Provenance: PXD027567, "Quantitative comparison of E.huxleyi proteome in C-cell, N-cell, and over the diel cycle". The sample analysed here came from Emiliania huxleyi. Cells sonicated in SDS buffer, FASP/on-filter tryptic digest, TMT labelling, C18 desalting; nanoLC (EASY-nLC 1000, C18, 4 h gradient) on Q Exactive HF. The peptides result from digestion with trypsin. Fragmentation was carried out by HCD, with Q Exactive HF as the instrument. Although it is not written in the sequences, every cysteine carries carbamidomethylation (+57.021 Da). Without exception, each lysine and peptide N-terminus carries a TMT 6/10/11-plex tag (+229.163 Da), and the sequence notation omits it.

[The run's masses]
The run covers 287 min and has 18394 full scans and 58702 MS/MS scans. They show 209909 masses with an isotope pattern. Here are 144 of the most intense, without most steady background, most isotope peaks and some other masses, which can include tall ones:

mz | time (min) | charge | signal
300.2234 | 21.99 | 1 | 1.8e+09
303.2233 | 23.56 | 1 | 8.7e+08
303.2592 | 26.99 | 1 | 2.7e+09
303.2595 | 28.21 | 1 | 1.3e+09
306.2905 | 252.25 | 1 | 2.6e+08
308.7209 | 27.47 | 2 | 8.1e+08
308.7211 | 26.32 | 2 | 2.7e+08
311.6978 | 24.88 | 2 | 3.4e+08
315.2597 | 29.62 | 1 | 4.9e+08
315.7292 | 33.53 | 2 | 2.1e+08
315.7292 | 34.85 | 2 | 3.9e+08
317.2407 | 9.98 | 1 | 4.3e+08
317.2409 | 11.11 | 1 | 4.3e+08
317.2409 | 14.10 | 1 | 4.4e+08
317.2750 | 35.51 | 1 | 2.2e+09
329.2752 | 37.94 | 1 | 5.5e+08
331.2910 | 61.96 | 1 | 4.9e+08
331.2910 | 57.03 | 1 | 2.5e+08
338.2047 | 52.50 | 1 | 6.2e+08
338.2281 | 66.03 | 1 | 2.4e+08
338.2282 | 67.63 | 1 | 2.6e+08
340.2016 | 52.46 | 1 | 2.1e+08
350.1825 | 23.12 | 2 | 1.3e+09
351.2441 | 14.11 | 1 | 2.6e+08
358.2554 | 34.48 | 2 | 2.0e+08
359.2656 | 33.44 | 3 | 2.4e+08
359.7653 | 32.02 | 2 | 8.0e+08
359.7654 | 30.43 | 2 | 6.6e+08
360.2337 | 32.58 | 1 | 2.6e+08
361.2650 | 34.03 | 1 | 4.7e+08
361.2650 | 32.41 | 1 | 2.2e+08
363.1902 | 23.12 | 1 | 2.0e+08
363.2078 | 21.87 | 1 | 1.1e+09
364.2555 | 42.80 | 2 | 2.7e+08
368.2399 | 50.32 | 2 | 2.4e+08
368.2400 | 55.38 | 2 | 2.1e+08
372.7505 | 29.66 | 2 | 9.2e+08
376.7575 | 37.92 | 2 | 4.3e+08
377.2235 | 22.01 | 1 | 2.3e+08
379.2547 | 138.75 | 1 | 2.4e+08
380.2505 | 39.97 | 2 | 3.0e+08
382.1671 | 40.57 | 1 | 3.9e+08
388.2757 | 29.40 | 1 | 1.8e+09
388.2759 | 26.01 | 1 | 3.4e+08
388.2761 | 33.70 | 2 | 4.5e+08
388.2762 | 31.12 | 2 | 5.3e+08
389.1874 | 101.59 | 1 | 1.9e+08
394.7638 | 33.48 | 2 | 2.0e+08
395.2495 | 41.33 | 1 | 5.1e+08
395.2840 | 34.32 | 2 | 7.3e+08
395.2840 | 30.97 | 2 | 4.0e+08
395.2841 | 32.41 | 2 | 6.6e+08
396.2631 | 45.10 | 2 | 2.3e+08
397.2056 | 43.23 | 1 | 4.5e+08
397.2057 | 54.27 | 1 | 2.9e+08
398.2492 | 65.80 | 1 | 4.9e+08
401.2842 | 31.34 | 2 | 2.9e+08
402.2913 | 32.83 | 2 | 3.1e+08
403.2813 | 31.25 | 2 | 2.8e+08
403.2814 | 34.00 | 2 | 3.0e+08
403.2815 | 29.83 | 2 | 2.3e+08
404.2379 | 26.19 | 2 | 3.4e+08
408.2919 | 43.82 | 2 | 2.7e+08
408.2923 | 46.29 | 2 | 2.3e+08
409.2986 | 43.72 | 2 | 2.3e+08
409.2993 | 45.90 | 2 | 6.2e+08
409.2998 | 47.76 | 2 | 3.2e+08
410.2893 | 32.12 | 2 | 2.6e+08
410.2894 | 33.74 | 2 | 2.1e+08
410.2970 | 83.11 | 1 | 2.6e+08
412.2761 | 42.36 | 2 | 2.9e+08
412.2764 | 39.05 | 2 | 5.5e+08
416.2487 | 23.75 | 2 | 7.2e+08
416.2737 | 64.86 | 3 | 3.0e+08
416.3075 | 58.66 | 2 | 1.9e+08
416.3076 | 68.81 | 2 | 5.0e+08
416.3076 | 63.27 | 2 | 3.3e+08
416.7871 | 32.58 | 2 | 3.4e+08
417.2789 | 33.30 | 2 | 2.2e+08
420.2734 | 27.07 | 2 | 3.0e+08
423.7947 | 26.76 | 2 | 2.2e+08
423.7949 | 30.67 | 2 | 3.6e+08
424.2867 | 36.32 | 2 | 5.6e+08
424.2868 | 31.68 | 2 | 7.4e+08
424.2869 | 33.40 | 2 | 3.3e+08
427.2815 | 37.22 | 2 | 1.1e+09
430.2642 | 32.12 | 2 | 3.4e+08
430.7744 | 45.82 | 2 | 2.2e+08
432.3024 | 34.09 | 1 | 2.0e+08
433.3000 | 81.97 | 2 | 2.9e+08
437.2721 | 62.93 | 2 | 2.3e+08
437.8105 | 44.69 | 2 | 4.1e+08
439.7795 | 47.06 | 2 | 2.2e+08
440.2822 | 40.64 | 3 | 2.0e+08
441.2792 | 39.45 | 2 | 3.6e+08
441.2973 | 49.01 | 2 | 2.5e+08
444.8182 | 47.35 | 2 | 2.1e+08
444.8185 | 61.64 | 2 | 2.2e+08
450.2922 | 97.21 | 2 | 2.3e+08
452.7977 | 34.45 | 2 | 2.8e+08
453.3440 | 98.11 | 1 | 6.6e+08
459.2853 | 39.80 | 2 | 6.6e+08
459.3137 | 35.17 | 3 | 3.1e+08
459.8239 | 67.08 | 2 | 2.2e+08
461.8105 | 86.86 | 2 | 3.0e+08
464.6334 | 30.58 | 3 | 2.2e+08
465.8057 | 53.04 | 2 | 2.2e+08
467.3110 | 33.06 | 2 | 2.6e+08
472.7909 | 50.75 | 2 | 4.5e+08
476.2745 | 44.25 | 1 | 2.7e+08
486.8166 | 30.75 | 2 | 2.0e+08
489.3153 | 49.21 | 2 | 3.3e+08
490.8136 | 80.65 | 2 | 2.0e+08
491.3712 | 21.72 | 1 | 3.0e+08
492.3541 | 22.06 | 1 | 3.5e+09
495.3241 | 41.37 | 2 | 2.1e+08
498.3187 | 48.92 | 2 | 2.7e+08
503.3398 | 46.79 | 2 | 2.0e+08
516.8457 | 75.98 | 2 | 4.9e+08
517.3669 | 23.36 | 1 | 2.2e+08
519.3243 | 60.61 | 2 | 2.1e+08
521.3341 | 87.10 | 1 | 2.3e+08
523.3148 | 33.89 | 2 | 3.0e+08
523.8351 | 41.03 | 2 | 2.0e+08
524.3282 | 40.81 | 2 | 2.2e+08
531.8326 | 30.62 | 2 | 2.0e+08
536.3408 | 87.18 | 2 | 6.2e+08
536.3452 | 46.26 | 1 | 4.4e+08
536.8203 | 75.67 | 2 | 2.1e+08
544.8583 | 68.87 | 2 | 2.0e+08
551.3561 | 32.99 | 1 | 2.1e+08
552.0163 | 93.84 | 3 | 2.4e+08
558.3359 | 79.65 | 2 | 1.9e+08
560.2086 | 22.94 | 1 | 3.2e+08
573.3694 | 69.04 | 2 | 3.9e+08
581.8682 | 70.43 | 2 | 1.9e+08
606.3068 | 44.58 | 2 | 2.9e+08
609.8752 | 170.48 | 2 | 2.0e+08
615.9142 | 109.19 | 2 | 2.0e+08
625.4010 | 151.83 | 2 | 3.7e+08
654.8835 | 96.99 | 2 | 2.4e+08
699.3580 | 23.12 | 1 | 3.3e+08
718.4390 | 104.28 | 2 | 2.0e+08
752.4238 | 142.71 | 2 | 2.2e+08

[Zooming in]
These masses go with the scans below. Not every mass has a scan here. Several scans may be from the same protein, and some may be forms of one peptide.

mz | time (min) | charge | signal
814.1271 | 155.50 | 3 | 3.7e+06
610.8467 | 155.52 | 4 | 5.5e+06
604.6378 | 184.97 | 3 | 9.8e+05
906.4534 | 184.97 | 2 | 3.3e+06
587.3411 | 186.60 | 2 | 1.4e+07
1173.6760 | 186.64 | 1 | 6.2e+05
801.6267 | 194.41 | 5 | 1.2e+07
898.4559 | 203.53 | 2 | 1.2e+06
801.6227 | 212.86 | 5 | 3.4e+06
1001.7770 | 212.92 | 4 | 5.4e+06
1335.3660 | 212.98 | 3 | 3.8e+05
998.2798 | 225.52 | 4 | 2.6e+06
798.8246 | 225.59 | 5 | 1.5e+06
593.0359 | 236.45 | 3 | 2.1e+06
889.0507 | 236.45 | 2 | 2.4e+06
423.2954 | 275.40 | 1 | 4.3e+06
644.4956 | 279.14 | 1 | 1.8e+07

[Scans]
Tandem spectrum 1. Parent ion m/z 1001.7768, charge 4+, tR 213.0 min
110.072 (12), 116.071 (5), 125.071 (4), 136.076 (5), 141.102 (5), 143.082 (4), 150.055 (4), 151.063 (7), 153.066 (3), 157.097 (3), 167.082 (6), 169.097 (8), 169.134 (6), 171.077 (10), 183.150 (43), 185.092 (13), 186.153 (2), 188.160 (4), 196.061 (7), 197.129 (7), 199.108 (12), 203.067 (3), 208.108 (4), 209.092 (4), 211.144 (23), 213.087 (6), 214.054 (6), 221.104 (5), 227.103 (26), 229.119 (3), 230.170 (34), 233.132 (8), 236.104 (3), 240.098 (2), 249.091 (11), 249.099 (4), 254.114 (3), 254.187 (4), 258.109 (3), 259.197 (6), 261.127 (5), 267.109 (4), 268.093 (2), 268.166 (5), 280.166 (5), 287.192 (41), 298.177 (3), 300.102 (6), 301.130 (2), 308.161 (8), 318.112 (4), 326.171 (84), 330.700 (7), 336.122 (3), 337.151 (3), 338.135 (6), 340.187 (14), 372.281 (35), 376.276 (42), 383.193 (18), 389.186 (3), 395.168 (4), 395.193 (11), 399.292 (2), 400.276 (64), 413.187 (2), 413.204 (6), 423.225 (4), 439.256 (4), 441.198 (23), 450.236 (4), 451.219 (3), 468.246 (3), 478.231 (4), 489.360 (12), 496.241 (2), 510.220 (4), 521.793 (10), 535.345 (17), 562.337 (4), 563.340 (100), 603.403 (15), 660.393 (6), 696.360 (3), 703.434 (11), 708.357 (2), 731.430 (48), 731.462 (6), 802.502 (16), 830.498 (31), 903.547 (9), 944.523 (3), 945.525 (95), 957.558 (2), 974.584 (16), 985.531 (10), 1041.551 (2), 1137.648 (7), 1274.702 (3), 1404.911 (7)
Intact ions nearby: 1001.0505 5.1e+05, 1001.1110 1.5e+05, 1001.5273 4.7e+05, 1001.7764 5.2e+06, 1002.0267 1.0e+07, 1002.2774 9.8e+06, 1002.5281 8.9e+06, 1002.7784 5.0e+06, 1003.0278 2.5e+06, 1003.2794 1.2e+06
Match: GIYPAVDPLDSTSTM(ox)LQPEIVGAEHYATAQNIK - 99%
From: ATP synthase subunit beta, chloroplastic (atpB, Q4G3C8)
Peak labels: imm(H) (110.07), imm(Y) (136.08), int. PA-CO (141.10), int. VG (157.10), int. PA (169.10), int. PL-CO (183.15), int. DP-CO (185.09), int. PE-CO (199.11), int. DS (203.07), int. PE-H2O (209.09), int. PL (211.14), int. DP (213.09), int. PE (227.10), int. LD (229.12), tag ion (230.17), int. M(ox)L-CO (233.13), int. GAE-H2O (240.10), int. TM(ox) (249.09), int. EH-H2O (249.10), int. GAE (258.11), a1 (259.20), int. M(ox)L (261.13), int. EH (267.11), int. PAV (268.17), b1 (287.19), int. HY (301.13), int. STM(ox)-H2O (318.11), int. DPL (326.17), int. STM(ox) (336.12), int. PEI (340.19), a2 (372.28), y1 (376.28), int. PAVD (383.19), int. M(ox)LQ (389.19), int. GAEH (395.17), b2 (400.28), int. PLDS (413.20), int. PEIV (439.26), int. DPLD (441.20), int. LQPE (468.25), y2 (489.36), a3 (535.35), b3 (563.34), y3 (603.40), b4 (660.39), a5 (703.43), b5 (731.43), y4 (731.46), y5 (802.50), b6 (830.50), y6 (903.55), b7 (945.53), y7-NH3 (957.56), y7 (974.58), y16^2 (985.53), y8 (1137.65), y9 (1274.70)

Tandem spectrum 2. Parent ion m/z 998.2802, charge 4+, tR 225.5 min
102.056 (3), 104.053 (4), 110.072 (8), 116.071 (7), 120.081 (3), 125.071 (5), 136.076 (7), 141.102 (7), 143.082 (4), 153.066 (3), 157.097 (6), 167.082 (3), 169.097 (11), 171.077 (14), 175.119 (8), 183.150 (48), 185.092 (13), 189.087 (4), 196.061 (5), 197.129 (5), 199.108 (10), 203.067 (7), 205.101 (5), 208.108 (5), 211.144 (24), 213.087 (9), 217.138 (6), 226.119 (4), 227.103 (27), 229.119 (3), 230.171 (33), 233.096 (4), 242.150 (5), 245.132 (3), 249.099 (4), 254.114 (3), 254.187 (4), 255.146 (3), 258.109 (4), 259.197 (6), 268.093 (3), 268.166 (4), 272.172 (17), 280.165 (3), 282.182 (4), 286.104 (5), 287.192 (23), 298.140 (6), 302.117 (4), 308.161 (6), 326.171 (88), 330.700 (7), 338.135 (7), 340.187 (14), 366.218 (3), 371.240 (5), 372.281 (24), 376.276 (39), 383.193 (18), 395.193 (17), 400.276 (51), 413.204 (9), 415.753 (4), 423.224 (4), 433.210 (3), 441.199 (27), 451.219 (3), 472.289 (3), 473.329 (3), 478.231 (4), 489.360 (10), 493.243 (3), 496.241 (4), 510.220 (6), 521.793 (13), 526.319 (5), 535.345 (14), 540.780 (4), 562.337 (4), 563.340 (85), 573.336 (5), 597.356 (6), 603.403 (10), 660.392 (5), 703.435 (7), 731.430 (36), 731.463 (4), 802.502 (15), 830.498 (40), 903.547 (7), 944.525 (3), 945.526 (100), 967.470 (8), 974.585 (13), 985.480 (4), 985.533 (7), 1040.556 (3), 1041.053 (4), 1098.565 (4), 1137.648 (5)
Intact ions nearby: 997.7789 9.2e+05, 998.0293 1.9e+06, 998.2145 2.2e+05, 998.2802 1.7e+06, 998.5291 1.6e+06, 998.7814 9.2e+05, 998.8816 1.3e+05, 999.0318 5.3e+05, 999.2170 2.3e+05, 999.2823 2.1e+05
Match: GIYPAVDPLDSTSTMLQPEIVGAEHYATAQNIK picked at isotope +2 - 99%
From: ATP synthase subunit beta, chloroplastic (atpB, Q4G3C8)
Peak labels: imm(E) (102.06), imm(M) (104.05), imm(H) (110.07), imm(Y) (136.08), int. PA-CO (141.10), int. VG (157.10), int. PA (169.10), int. ST-H2O (171.08), int. PL-CO (183.15), int. DP-CO (185.09), int. ST (189.09), int. PE-CO (199.11), int. DS (203.07), int. TM-CO (205.10), int. PL (211.14), int. DP (213.09), int. ML-CO (217.14), int. QP (226.12), int. PE (227.10), int. LD (229.12), tag ion (230.17), int. TM (233.10), int. LQ (242.15), int. ML (245.13), int. GAE (258.11), a1 (259.20), int. PAV (268.17), b1 (287.19), int. DPL (326.17), int. PEI (340.19), a2 (372.28), y1 (376.28), int. PAVD (383.19), b2 (400.28), int. PLDS (413.20), int. STML (433.21), int. DPLD (441.20), y2 (489.36), a3 (535.35), b3 (563.34), y3 (603.40), b4 (660.39), a5 (703.44), b5 (731.43), y4 (731.46), y5 (802.50), b6 (830.50), y6 (903.55), b7 (945.53), y7 (974.59), y16^2 (985.53), y17-H2O^2 (1040.56), y17-NH3^2 (1041.05), y8 (1137.65)

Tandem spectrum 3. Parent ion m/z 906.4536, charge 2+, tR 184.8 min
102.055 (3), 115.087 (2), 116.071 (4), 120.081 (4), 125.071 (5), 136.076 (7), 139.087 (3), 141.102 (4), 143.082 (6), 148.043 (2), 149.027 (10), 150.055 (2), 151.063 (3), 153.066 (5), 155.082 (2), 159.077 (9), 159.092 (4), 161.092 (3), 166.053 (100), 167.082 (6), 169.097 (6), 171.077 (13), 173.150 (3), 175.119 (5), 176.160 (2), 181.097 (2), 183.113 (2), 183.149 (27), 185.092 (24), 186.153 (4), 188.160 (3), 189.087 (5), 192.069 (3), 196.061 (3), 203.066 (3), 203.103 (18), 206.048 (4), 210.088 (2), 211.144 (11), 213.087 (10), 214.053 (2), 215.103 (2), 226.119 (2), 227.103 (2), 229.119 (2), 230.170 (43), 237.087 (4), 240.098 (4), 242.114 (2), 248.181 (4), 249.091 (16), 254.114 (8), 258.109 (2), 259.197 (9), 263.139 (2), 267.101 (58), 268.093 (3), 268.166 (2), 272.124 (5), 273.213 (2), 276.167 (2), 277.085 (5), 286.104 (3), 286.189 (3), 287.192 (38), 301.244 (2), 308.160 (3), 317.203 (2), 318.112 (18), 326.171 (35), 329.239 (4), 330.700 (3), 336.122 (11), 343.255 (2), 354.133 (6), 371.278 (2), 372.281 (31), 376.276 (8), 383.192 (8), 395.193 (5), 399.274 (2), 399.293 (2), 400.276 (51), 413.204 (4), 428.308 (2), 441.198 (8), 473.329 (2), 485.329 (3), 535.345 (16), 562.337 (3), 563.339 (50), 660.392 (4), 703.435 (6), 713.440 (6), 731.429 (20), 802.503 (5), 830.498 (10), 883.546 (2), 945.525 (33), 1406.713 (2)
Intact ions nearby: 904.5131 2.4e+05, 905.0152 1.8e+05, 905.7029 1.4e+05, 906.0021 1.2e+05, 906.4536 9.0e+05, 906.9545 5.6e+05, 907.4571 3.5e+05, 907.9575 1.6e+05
Against scan 1, this peptide measures about 2192.19 Da lighter. Shared peaks include that scan's b1, b2, b3, b4, b5, b6 and b7.
Match: GIYPAVDPLDSTSTM(ox) - 99%
From: ATP synthase subunit beta, chloroplastic (atpB, Q4G3C8)
Peak labels: y1-CH4SO (102.06), imm(Y) (136.08), int. PA-CO (141.10), y1-H2O (148.04), int. ST-CO (161.09), y1 (166.05), int. PA (169.10), int. ST-H2O (171.08), int. PL-CO (183.15), int. DP-CO (185.09), int. ST (189.09), int. DS (203.07), y2-CH4SO (203.10), int. PL (211.14), int. DP (213.09), int. VD (215.10), int. LD (229.12), tag ion (230.17), y2-H2O (249.09), a1 (259.20), y2 (267.10), int. PAV (268.17), b1 (287.19), int. DPL (326.17), y3-H2O (336.12), y3 (354.13), a2 (372.28), int. PAVD (383.19), b2 (400.28), int. PLDS (413.20), int. DPLD (441.20), a3 (535.35), b3 (563.34), b4 (660.39), a5 (703.44), b5 (731.43), a6 (802.50), b6 (830.50), b7 (945.53)

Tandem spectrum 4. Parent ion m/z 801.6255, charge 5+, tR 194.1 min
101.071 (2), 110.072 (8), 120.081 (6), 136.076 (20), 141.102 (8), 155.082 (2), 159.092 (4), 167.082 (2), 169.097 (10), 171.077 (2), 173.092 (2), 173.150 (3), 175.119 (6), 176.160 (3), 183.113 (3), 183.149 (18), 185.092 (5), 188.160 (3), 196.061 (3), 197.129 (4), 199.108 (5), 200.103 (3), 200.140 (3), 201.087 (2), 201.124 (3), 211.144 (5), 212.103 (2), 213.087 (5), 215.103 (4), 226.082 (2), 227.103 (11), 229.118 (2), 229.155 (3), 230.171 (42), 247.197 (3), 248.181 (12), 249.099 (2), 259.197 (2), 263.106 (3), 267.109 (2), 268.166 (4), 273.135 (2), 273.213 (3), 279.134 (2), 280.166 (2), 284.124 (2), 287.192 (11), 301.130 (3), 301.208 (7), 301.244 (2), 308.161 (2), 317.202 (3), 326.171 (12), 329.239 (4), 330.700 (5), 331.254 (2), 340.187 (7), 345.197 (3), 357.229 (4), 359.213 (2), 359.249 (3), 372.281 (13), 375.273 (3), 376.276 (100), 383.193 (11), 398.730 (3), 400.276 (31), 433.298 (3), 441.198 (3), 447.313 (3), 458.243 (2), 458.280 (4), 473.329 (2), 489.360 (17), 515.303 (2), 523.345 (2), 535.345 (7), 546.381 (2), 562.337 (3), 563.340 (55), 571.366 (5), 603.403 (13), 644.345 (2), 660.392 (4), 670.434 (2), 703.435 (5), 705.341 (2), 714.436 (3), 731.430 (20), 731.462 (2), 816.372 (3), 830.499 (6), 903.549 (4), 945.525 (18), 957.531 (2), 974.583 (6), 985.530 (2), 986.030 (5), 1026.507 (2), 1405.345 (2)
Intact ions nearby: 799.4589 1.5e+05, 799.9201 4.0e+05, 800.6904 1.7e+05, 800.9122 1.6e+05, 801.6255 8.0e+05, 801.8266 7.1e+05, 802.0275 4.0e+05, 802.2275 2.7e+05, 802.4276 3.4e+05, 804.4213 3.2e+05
The same neutral mass as scan 1, in a different charge state, but 19 min earlier. Recurring here: that scan's b7, y1, y2, y3, y4, y6, y7 and y16^2.
Match: GIYPAVDPLDSTSTM(ox)LQPEIVGAEHYATAQNIK - 90%
From: ATP synthase subunit beta, chloroplastic (atpB, Q4G3C8)
Peak labels: imm(Q) (101.07), imm(H) (110.07), imm(Y) (136.08), int. PA-CO (141.10), int. AT-H2O (155.08), int. PA (169.10), int. AT (173.09), int. PL-CO (183.15), int. DP-CO (185.09), int. PE-CO (199.11), int. AQ (200.10), int. AE (201.09), int. LD-CO (201.12), int. PL (211.14), int. DP (213.09), int. VD (215.10), int. PE (227.10), int. LD (229.12), tag ion (230.17), int. EH-H2O (249.10), a1 (259.20), int. EH (267.11), int. PAV (268.17), int. HY-CO (273.14), b1 (287.19), int. HY (301.13), int. DPL (326.17), int. PEI (340.19), y1-NH3 (359.25), a2 (372.28), y1 (376.28), int. PAVD (383.19), b2 (400.28), int. DPLD (441.20), y2 (489.36), a3 (535.35), b3 (563.34), y3 (603.40), b4 (660.39), a5 (703.44), y4-NH3 (714.44), b5 (731.43), y4 (731.46), b6 (830.50), y6 (903.55), b7 (945.53), y7 (974.58), y16^2 (985.53), y16^2 isotope (986.03)

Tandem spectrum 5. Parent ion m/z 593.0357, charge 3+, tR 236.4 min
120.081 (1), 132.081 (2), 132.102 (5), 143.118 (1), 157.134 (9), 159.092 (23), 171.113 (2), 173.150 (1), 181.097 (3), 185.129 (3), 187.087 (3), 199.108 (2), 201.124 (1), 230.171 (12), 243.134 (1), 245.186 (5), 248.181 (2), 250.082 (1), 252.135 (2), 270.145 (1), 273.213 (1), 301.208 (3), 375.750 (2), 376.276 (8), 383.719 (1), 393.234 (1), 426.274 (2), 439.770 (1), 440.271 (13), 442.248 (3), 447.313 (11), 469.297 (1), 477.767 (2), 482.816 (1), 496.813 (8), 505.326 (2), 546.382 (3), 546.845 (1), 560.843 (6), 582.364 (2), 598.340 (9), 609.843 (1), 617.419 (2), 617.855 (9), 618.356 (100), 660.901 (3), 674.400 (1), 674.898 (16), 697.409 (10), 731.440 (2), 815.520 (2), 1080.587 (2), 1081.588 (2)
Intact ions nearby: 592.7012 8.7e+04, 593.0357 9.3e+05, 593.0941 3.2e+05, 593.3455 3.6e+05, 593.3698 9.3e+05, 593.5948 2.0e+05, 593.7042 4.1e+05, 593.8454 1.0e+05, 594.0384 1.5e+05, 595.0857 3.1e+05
Match: YKELQDIIAIL - 99%
From: ATP synthase subunit beta, chloroplastic (atpB, Q4G3C8)
Peak labels: y1 (132.10), int. IA-CO (157.13), int. IA (185.13), tag ion (230.17), int. EL (243.13), y2 (245.19), b2^2 (375.75), b1 (393.23), b3^2 (440.27), b4^2 (496.81), b5^2 (560.84), b6-NH3^2 (609.84), b6^2 (618.36), b7^2 (674.90), b8^2 (731.44)

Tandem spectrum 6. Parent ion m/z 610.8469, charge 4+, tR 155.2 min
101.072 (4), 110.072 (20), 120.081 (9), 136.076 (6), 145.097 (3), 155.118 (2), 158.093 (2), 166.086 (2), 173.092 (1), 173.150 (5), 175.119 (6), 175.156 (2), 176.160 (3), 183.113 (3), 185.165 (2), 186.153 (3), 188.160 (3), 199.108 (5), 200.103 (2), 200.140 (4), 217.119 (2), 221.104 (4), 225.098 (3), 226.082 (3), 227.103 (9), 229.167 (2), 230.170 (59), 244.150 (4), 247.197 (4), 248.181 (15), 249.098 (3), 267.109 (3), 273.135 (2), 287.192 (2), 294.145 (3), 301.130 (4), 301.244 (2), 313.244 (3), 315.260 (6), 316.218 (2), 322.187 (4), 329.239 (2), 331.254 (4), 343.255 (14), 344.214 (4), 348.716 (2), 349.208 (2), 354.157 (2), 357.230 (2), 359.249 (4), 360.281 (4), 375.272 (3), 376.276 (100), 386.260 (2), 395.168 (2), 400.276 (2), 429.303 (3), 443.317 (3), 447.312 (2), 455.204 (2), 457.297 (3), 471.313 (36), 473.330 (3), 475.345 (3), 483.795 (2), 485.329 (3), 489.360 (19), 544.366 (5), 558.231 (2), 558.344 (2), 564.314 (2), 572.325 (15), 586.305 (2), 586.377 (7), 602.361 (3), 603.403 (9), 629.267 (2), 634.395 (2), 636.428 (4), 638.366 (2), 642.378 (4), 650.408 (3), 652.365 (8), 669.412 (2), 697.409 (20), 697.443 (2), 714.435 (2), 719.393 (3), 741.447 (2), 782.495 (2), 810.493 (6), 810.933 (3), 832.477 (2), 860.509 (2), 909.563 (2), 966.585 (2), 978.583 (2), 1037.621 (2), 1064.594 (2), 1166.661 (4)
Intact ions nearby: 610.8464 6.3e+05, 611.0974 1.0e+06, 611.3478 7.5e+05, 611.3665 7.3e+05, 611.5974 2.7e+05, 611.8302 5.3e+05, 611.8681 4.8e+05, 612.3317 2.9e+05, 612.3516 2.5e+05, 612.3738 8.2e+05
Relative to scan 1, the neutral mass is about 1563.72 Da lighter. Shared peaks include that scan's y1, y2 and y3.
Match: LQPEIVGAEHYATAQNIK - 99%
From: ATP synthase subunit beta, chloroplastic (atpB, Q4G3C8)
Peak labels: imm(Q) (101.07), imm(H) (110.07), imm(Y) (136.08), int. AT-CO (145.10), int. AT (173.09), int. PE-CO (199.11), int. AQ (200.10), int. PE (227.10), tag ion (230.17), int. EH-H2O (249.10), int. EH (267.11), int. HY-CO (273.14), int. HY (301.13), a1 (315.26), b1 (343.26), y1-NH3 (359.25), y1 (376.28), int. GAEH (395.17), a2 (443.32), b2 (471.31), y2 (489.36), y3-NH3 (586.38), y3 (603.40), b10^2 (652.37), a4 (669.41), b4 (697.41), y4-NH3 (714.44), a5 (782.50), b5 (810.49), b13-H2O^2 (810.93), b6 (909.56), b7 (966.59), b8 (1037.62), b9 (1166.66)

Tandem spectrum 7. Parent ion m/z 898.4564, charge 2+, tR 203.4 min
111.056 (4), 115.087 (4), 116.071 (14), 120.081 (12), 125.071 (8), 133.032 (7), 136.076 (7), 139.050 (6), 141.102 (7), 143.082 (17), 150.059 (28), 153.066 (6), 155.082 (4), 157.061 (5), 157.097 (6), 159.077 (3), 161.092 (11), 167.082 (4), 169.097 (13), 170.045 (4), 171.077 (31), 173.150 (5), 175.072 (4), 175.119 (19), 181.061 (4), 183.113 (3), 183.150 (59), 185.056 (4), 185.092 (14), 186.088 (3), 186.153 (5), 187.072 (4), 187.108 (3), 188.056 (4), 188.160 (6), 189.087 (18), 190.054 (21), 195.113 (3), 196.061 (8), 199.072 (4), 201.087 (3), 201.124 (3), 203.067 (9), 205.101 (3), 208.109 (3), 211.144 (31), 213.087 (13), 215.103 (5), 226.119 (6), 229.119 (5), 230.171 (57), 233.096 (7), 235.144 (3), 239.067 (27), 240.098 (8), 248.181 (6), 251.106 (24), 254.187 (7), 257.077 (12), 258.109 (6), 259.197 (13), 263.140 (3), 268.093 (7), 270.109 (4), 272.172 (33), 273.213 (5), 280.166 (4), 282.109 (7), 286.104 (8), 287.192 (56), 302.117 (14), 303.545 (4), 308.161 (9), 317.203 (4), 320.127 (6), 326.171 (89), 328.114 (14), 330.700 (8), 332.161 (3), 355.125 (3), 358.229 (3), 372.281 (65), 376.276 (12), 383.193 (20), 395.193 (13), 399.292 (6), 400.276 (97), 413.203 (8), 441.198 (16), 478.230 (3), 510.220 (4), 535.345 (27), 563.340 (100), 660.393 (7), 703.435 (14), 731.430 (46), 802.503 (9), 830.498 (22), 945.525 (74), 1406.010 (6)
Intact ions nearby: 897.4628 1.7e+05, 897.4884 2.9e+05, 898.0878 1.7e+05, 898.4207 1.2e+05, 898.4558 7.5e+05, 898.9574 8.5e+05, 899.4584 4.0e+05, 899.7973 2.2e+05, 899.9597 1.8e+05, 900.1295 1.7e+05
Relative to scan 3, the neutral mass is about 15.99 Da lighter. Recurring here: that scan's b1, b2, b3, b4, b5, b6 and b7. Moved by the same mass: scan 3's y1 to 150.06, y2 to 251.11.
Match: GIYPAVDPLDSTSTM - 99%
From: ATP synthase subunit beta, chloroplastic (atpB, Q4G3C8)
Peak labels: imm(Y) (136.08), y1 (150.06), tag ion (230.17), y2-H2O (233.10), y2 (251.11), a1 (259.20), b1 (287.19), y3-H2O (320.13), int. DPL (326.17), int. YPA (332.16), a2 (372.28), int. PAVD (383.19), b2 (400.28), int. PLDS (413.20), int. DPLD (441.20), a3 (535.35), b3 (563.34), b4 (660.39), a5 (703.44), b5 (731.43), a6 (802.50), b6 (830.50), b7 (945.53)

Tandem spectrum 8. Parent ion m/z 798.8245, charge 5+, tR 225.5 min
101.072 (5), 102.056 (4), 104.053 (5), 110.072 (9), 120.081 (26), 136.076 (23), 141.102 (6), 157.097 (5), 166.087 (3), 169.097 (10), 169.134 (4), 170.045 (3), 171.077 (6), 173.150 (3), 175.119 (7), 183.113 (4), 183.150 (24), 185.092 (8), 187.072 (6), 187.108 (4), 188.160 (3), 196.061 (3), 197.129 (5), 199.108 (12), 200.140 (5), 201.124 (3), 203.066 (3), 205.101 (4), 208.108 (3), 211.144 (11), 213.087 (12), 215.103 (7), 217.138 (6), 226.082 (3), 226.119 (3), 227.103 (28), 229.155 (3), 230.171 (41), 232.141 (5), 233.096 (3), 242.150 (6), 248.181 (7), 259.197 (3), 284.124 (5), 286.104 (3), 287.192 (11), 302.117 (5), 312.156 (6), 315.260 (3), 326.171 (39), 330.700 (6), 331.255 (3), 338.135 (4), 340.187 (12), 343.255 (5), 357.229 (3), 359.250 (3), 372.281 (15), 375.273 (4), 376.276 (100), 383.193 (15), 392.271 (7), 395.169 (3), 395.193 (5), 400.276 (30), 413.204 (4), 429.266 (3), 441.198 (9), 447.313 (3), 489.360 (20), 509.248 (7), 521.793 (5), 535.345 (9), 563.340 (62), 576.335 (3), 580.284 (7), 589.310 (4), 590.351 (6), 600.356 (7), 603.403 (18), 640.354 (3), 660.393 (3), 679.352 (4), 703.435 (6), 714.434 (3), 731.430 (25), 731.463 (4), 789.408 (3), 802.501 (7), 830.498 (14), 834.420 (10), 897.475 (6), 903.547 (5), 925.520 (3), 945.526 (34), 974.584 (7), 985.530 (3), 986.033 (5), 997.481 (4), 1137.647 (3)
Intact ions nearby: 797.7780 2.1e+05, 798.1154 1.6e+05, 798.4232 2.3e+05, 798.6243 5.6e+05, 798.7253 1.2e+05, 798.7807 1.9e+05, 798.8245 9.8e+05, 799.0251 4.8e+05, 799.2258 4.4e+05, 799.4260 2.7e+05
Match: GIYPAVDPLDSTSTMLQPEIVGAEHYATAQNIK picked at isotope +2 - 99%
From: ATP synthase subunit beta, chloroplastic (atpB, Q4G3C8)
Peak labels: imm(Q) (101.07), imm(E) (102.06), imm(M) (104.05), imm(H) (110.07), imm(Y) (136.08), int. PA-CO (141.10), int. VG (157.10), int. PA (169.10), int. PL-CO (183.15), int. DP-CO (185.09), int. VD-CO (187.11), int. PE-CO (199.11), int. DS (203.07), int. TM-CO (205.10), int. PL (211.14), int. DP (213.09), int. VD (215.10), int. QP (226.12), int. PE (227.10), tag ion (230.17), int. TM (233.10), int. LQ (242.15), a1 (259.20), b1 (287.19), int. VDP (312.16), int. DPL (326.17), int. PEI (340.19), y1-NH3 (359.25), a2 (372.28), y1 (376.28), int. PAVD (383.19), int. GAEH (395.17), b2 (400.28), int. PLDS (413.20), int. DPLD (441.20), y2 (489.36), a3 (535.35), b3 (563.34), y3 (603.40), b4 (660.39), a5 (703.44), y4-NH3 (714.43), b5 (731.43), y4 (731.46), y5 (802.50), b6 (830.50), y6 (903.55), b7 (945.53), y7 (974.58), y16^2 (985.53), y16^2 isotope (986.03), y8 (1137.65)

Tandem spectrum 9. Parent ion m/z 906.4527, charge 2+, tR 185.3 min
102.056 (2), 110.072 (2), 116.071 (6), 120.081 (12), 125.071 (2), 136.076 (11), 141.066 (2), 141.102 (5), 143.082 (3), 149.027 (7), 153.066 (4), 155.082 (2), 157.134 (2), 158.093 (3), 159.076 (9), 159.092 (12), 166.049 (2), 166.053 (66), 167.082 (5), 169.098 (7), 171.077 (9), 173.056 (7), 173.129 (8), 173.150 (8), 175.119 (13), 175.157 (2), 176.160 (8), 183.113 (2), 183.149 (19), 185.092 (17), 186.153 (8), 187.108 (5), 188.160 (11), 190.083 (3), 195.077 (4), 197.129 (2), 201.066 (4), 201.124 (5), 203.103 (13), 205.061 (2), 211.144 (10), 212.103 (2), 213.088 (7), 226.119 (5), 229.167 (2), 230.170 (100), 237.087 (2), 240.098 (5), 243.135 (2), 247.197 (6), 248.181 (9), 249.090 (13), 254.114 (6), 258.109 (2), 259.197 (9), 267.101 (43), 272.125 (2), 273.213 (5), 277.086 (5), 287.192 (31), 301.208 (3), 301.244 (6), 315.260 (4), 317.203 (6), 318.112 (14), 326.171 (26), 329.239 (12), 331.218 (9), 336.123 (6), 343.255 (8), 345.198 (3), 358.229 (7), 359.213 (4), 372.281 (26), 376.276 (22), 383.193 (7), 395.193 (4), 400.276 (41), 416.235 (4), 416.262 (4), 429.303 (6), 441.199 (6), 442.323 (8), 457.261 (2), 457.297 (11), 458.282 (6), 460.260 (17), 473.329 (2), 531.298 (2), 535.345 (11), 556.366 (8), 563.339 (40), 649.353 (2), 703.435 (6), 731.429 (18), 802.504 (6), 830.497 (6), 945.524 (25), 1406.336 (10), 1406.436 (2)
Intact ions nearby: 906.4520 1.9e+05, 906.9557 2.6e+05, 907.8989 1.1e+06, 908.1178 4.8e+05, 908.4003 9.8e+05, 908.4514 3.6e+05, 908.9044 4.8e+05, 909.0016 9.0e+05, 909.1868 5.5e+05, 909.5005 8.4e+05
The same precursor as scan 3. The peaks in common include scan 3's b1, b2, b3, b5, b6, b7, y1 and y2.
Match: GIYPAVDPLDSTSTM(ox) - 99%
From: ATP synthase subunit beta, chloroplastic (atpB, Q4G3C8)
Peak labels: y1-CH4SO (102.06), imm(Y) (136.08), y1 (166.05), y2-CH4SO (203.10), tag ion (230.17), y2-H2O (249.09), a1 (259.20), y2 (267.10), b1 (287.19), int. DPL (326.17), y3-H2O (336.12), a2 (372.28), int. PAVD (383.19), b2 (400.28), int. DPLD (441.20), a3 (535.35), b3 (563.34), a5 (703.44), b5 (731.43), a6 (802.50), b6 (830.50), b7 (945.52)

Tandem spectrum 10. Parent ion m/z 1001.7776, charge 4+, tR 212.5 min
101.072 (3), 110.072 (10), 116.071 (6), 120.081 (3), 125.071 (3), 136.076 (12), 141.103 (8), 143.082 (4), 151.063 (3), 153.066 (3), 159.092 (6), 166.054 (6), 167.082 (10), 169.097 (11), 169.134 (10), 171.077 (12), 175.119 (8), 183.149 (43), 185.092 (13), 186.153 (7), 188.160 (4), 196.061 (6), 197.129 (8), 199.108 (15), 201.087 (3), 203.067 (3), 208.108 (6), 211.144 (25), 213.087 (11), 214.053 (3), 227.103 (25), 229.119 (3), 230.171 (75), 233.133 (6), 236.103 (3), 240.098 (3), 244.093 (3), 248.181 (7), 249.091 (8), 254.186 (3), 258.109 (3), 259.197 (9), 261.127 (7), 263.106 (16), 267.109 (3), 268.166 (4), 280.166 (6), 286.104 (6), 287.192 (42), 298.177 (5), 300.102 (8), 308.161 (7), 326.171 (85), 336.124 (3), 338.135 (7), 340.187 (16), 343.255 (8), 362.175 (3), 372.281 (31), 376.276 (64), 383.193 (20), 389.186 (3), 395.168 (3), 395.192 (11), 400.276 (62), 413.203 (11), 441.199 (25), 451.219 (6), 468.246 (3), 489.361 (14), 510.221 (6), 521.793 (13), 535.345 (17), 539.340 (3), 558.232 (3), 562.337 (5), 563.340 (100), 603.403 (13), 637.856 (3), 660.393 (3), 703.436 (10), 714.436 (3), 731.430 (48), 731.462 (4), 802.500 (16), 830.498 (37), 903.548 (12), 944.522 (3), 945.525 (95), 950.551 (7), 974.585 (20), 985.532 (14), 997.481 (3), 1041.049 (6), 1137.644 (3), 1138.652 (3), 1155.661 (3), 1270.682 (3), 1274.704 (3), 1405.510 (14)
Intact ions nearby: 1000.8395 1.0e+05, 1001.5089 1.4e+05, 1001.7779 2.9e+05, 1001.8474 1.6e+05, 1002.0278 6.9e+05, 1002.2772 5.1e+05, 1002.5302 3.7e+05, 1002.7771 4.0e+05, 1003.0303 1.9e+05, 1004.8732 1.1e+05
The same precursor as scan 1. Recurring here: scan 1's y3, y4, y5, y6, y7, y8, y9 and y16^2.
Match: GIYPAVDPLDSTSTM(ox)LQPEIVGAEHYATAQNIK - 99%
From: ATP synthase subunit beta, chloroplastic (atpB, Q4G3C8)
Peak labels: imm(Q) (101.07), imm(H) (110.07), imm(Y) (136.08), int. PA-CO (141.10), int. PA (169.10), int. PL-CO (183.15), int. DP-CO (185.09), int. PE-CO (199.11), int. AE (201.09), int. DS (203.07), int. PL (211.14), int. DP (213.09), int. PE (227.10), int. LD (229.12), tag ion (230.17), int. M(ox)L-CO (233.13), int. GAE-H2O (240.10), int. TM(ox) (249.09), int. GAE (258.11), a1 (259.20), int. M(ox)L (261.13), int. EH (267.11), int. PAV (268.17), b1 (287.19), int. DPL (326.17), int. STM(ox) (336.12), int. PEI (340.19), int. TM(ox)L (362.18), a2 (372.28), y1 (376.28), int. PAVD (383.19), int. M(ox)LQ (389.19), int. GAEH (395.17), b2 (400.28), int. PLDS (413.20), int. DPLD (441.20), int. LQPE (468.25), y2 (489.36), a3 (535.35), b3 (563.34), y3 (603.40), y9^2 (637.86), b4 (660.39), a5 (703.44), y4-NH3 (714.44), b5 (731.43), y4 (731.46), y5 (802.50), b6 (830.50), y6 (903.55), b7 (945.53), y7 (974.59), y16^2 (985.53), y17-NH3^2 (1041.05), y8 (1137.64), y8 isotope (1138.65), b9 (1155.66), b10 (1270.68), y9 (1274.70)

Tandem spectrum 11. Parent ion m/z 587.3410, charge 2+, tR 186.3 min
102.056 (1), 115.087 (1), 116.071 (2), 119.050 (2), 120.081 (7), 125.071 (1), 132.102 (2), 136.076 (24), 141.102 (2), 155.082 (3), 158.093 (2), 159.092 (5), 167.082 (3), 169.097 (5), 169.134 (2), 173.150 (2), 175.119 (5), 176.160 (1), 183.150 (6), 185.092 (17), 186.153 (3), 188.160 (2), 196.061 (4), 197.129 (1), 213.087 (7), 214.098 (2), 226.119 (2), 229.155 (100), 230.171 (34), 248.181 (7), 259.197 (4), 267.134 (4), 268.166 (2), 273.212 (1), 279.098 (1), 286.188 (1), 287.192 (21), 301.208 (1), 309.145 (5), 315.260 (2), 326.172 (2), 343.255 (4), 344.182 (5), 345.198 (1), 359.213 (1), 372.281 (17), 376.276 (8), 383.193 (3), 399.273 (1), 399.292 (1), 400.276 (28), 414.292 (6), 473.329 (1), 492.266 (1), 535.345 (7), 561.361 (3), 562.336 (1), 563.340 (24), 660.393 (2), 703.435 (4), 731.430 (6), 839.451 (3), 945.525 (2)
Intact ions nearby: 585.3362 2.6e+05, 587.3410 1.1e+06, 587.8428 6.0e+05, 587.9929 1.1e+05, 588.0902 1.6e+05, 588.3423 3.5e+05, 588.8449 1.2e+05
Compared with scan 7, the neutral mass is about 622.23 Da lighter. The peaks in common include that scan's b1, b2, b3, b4, b5 and b7.
Match: GIYPAVDPL - 99%
From: ATP synthase subunit beta, chloroplastic (atpB, Q4G3C8)
Peak labels: y1 (132.10), imm(Y) (136.08), int. PA-CO (141.10), int. PA (169.10), int. DP-CO (185.09), int. DP (213.09), y2 (229.16), tag ion (230.17), a1 (259.20), int. PAV (268.17), b1 (287.19), y3-H2O (326.17), y3 (344.18), a2 (372.28), int. PAVD (383.19), b2 (400.28), a3 (535.35), b3 (563.34), b4 (660.39), a5 (703.44), b5 (731.43), b7 (945.53)

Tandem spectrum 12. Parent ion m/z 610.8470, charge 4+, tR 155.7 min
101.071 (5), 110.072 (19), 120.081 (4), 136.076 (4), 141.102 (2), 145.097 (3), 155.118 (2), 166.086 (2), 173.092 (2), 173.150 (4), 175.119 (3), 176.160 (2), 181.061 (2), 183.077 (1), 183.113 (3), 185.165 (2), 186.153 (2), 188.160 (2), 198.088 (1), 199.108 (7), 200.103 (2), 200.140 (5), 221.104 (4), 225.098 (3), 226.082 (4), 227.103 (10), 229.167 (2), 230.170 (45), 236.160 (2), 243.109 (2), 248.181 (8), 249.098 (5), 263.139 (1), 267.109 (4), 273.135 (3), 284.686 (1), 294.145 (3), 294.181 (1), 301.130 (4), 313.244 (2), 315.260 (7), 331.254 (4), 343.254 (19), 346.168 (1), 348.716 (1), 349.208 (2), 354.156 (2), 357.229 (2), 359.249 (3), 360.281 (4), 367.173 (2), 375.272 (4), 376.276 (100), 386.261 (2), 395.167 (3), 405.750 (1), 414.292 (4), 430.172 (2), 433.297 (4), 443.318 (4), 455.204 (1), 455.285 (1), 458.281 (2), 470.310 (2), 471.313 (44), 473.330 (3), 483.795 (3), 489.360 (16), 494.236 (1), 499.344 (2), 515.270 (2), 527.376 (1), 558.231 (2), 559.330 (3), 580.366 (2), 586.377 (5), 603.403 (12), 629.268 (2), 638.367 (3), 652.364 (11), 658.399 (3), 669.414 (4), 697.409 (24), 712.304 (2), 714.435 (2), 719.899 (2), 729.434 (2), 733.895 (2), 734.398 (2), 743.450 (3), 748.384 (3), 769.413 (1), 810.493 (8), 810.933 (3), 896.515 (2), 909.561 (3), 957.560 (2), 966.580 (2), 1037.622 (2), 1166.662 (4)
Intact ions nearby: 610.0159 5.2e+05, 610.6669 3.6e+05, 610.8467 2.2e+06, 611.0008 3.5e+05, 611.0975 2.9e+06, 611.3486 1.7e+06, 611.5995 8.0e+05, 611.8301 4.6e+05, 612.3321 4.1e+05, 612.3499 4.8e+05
Same precursor as scan 6. Shared peaks include scan 6's b6, b7, b8, b9, b10^2, y1, y2 and y3.
Match: LQPEIVGAEHYATAQNIK - 99%
From: ATP synthase subunit beta, chloroplastic (atpB, Q4G3C8)
Peak labels: imm(Q) (101.07), imm(H) (110.07), imm(Y) (136.08), int. AT-CO (145.10), int. AT (173.09), int. PE-CO (199.11), int. AQ (200.10), int. PE (227.10), tag ion (230.17), int. QN (243.11), int. EH-H2O (249.10), int. EH (267.11), int. HY-CO (273.14), int. HY (301.13), a1 (315.26), b1 (343.25), y1-NH3 (359.25), y1 (376.28), int. GAEH (395.17), int. EHY (430.17), a2 (443.32), b2 (471.31), y2 (489.36), y3-NH3 (586.38), y3 (603.40), b10^2 (652.36), a4 (669.41), b4 (697.41), y4-NH3 (714.44), b11^2 (733.90), b11^2 isotope (734.40), b12^2 (769.41), b5 (810.49), b13-H2O^2 (810.93), b6 (909.56), y7-NH3 (957.56), b7 (966.58), b8 (1037.62), b9 (1166.66)

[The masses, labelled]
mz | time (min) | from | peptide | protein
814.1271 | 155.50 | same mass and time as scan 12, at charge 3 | LQPEIVGAEHYATAQNIK | atpB
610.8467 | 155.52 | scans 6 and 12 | LQPEIVGAEHYATAQNIK | atpB
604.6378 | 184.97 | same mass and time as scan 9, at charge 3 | GIYPAVDPLDSTSTM(ox) | atpB
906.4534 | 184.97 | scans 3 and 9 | GIYPAVDPLDSTSTM(ox) | atpB
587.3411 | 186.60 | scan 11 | GIYPAVDPL | atpB
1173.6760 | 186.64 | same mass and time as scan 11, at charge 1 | GIYPAVDPL | atpB
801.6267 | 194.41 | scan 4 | GIYPAVDPLDSTSTM(ox)LQPEIVGAEHYATAQNIK | atpB
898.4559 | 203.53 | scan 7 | GIYPAVDPLDSTSTM | atpB
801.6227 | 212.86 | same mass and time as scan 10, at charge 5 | GIYPAVDPLDSTSTM(ox)LQPEIVGAEHYATAQNIK | atpB
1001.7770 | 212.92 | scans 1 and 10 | GIYPAVDPLDSTSTM(ox)LQPEIVGAEHYATAQNIK | atpB
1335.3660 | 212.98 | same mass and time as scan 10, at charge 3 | GIYPAVDPLDSTSTM(ox)LQPEIVGAEHYATAQNIK | atpB
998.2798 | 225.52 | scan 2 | GIYPAVDPLDSTSTMLQPEIVGAEHYATAQNIK picked at isotope +2 | atpB
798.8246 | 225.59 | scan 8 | GIYPAVDPLDSTSTMLQPEIVGAEHYATAQNIK picked at isotope +2 | atpB
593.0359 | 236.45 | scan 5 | YKELQDIIAIL | atpB
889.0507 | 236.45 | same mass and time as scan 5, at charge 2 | YKELQDIIAIL | atpB
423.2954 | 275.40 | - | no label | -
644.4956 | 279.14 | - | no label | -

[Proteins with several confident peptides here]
- Scans 1, 2, 3, 4, 5, 6, 7, 8, 9, 10, 11 and 12: 5 peptides of ATP synthase subunit beta, chloroplastic (atpB, Q4G3C8). These scans cover residues 343-375 and 381-391 of its 476 residues.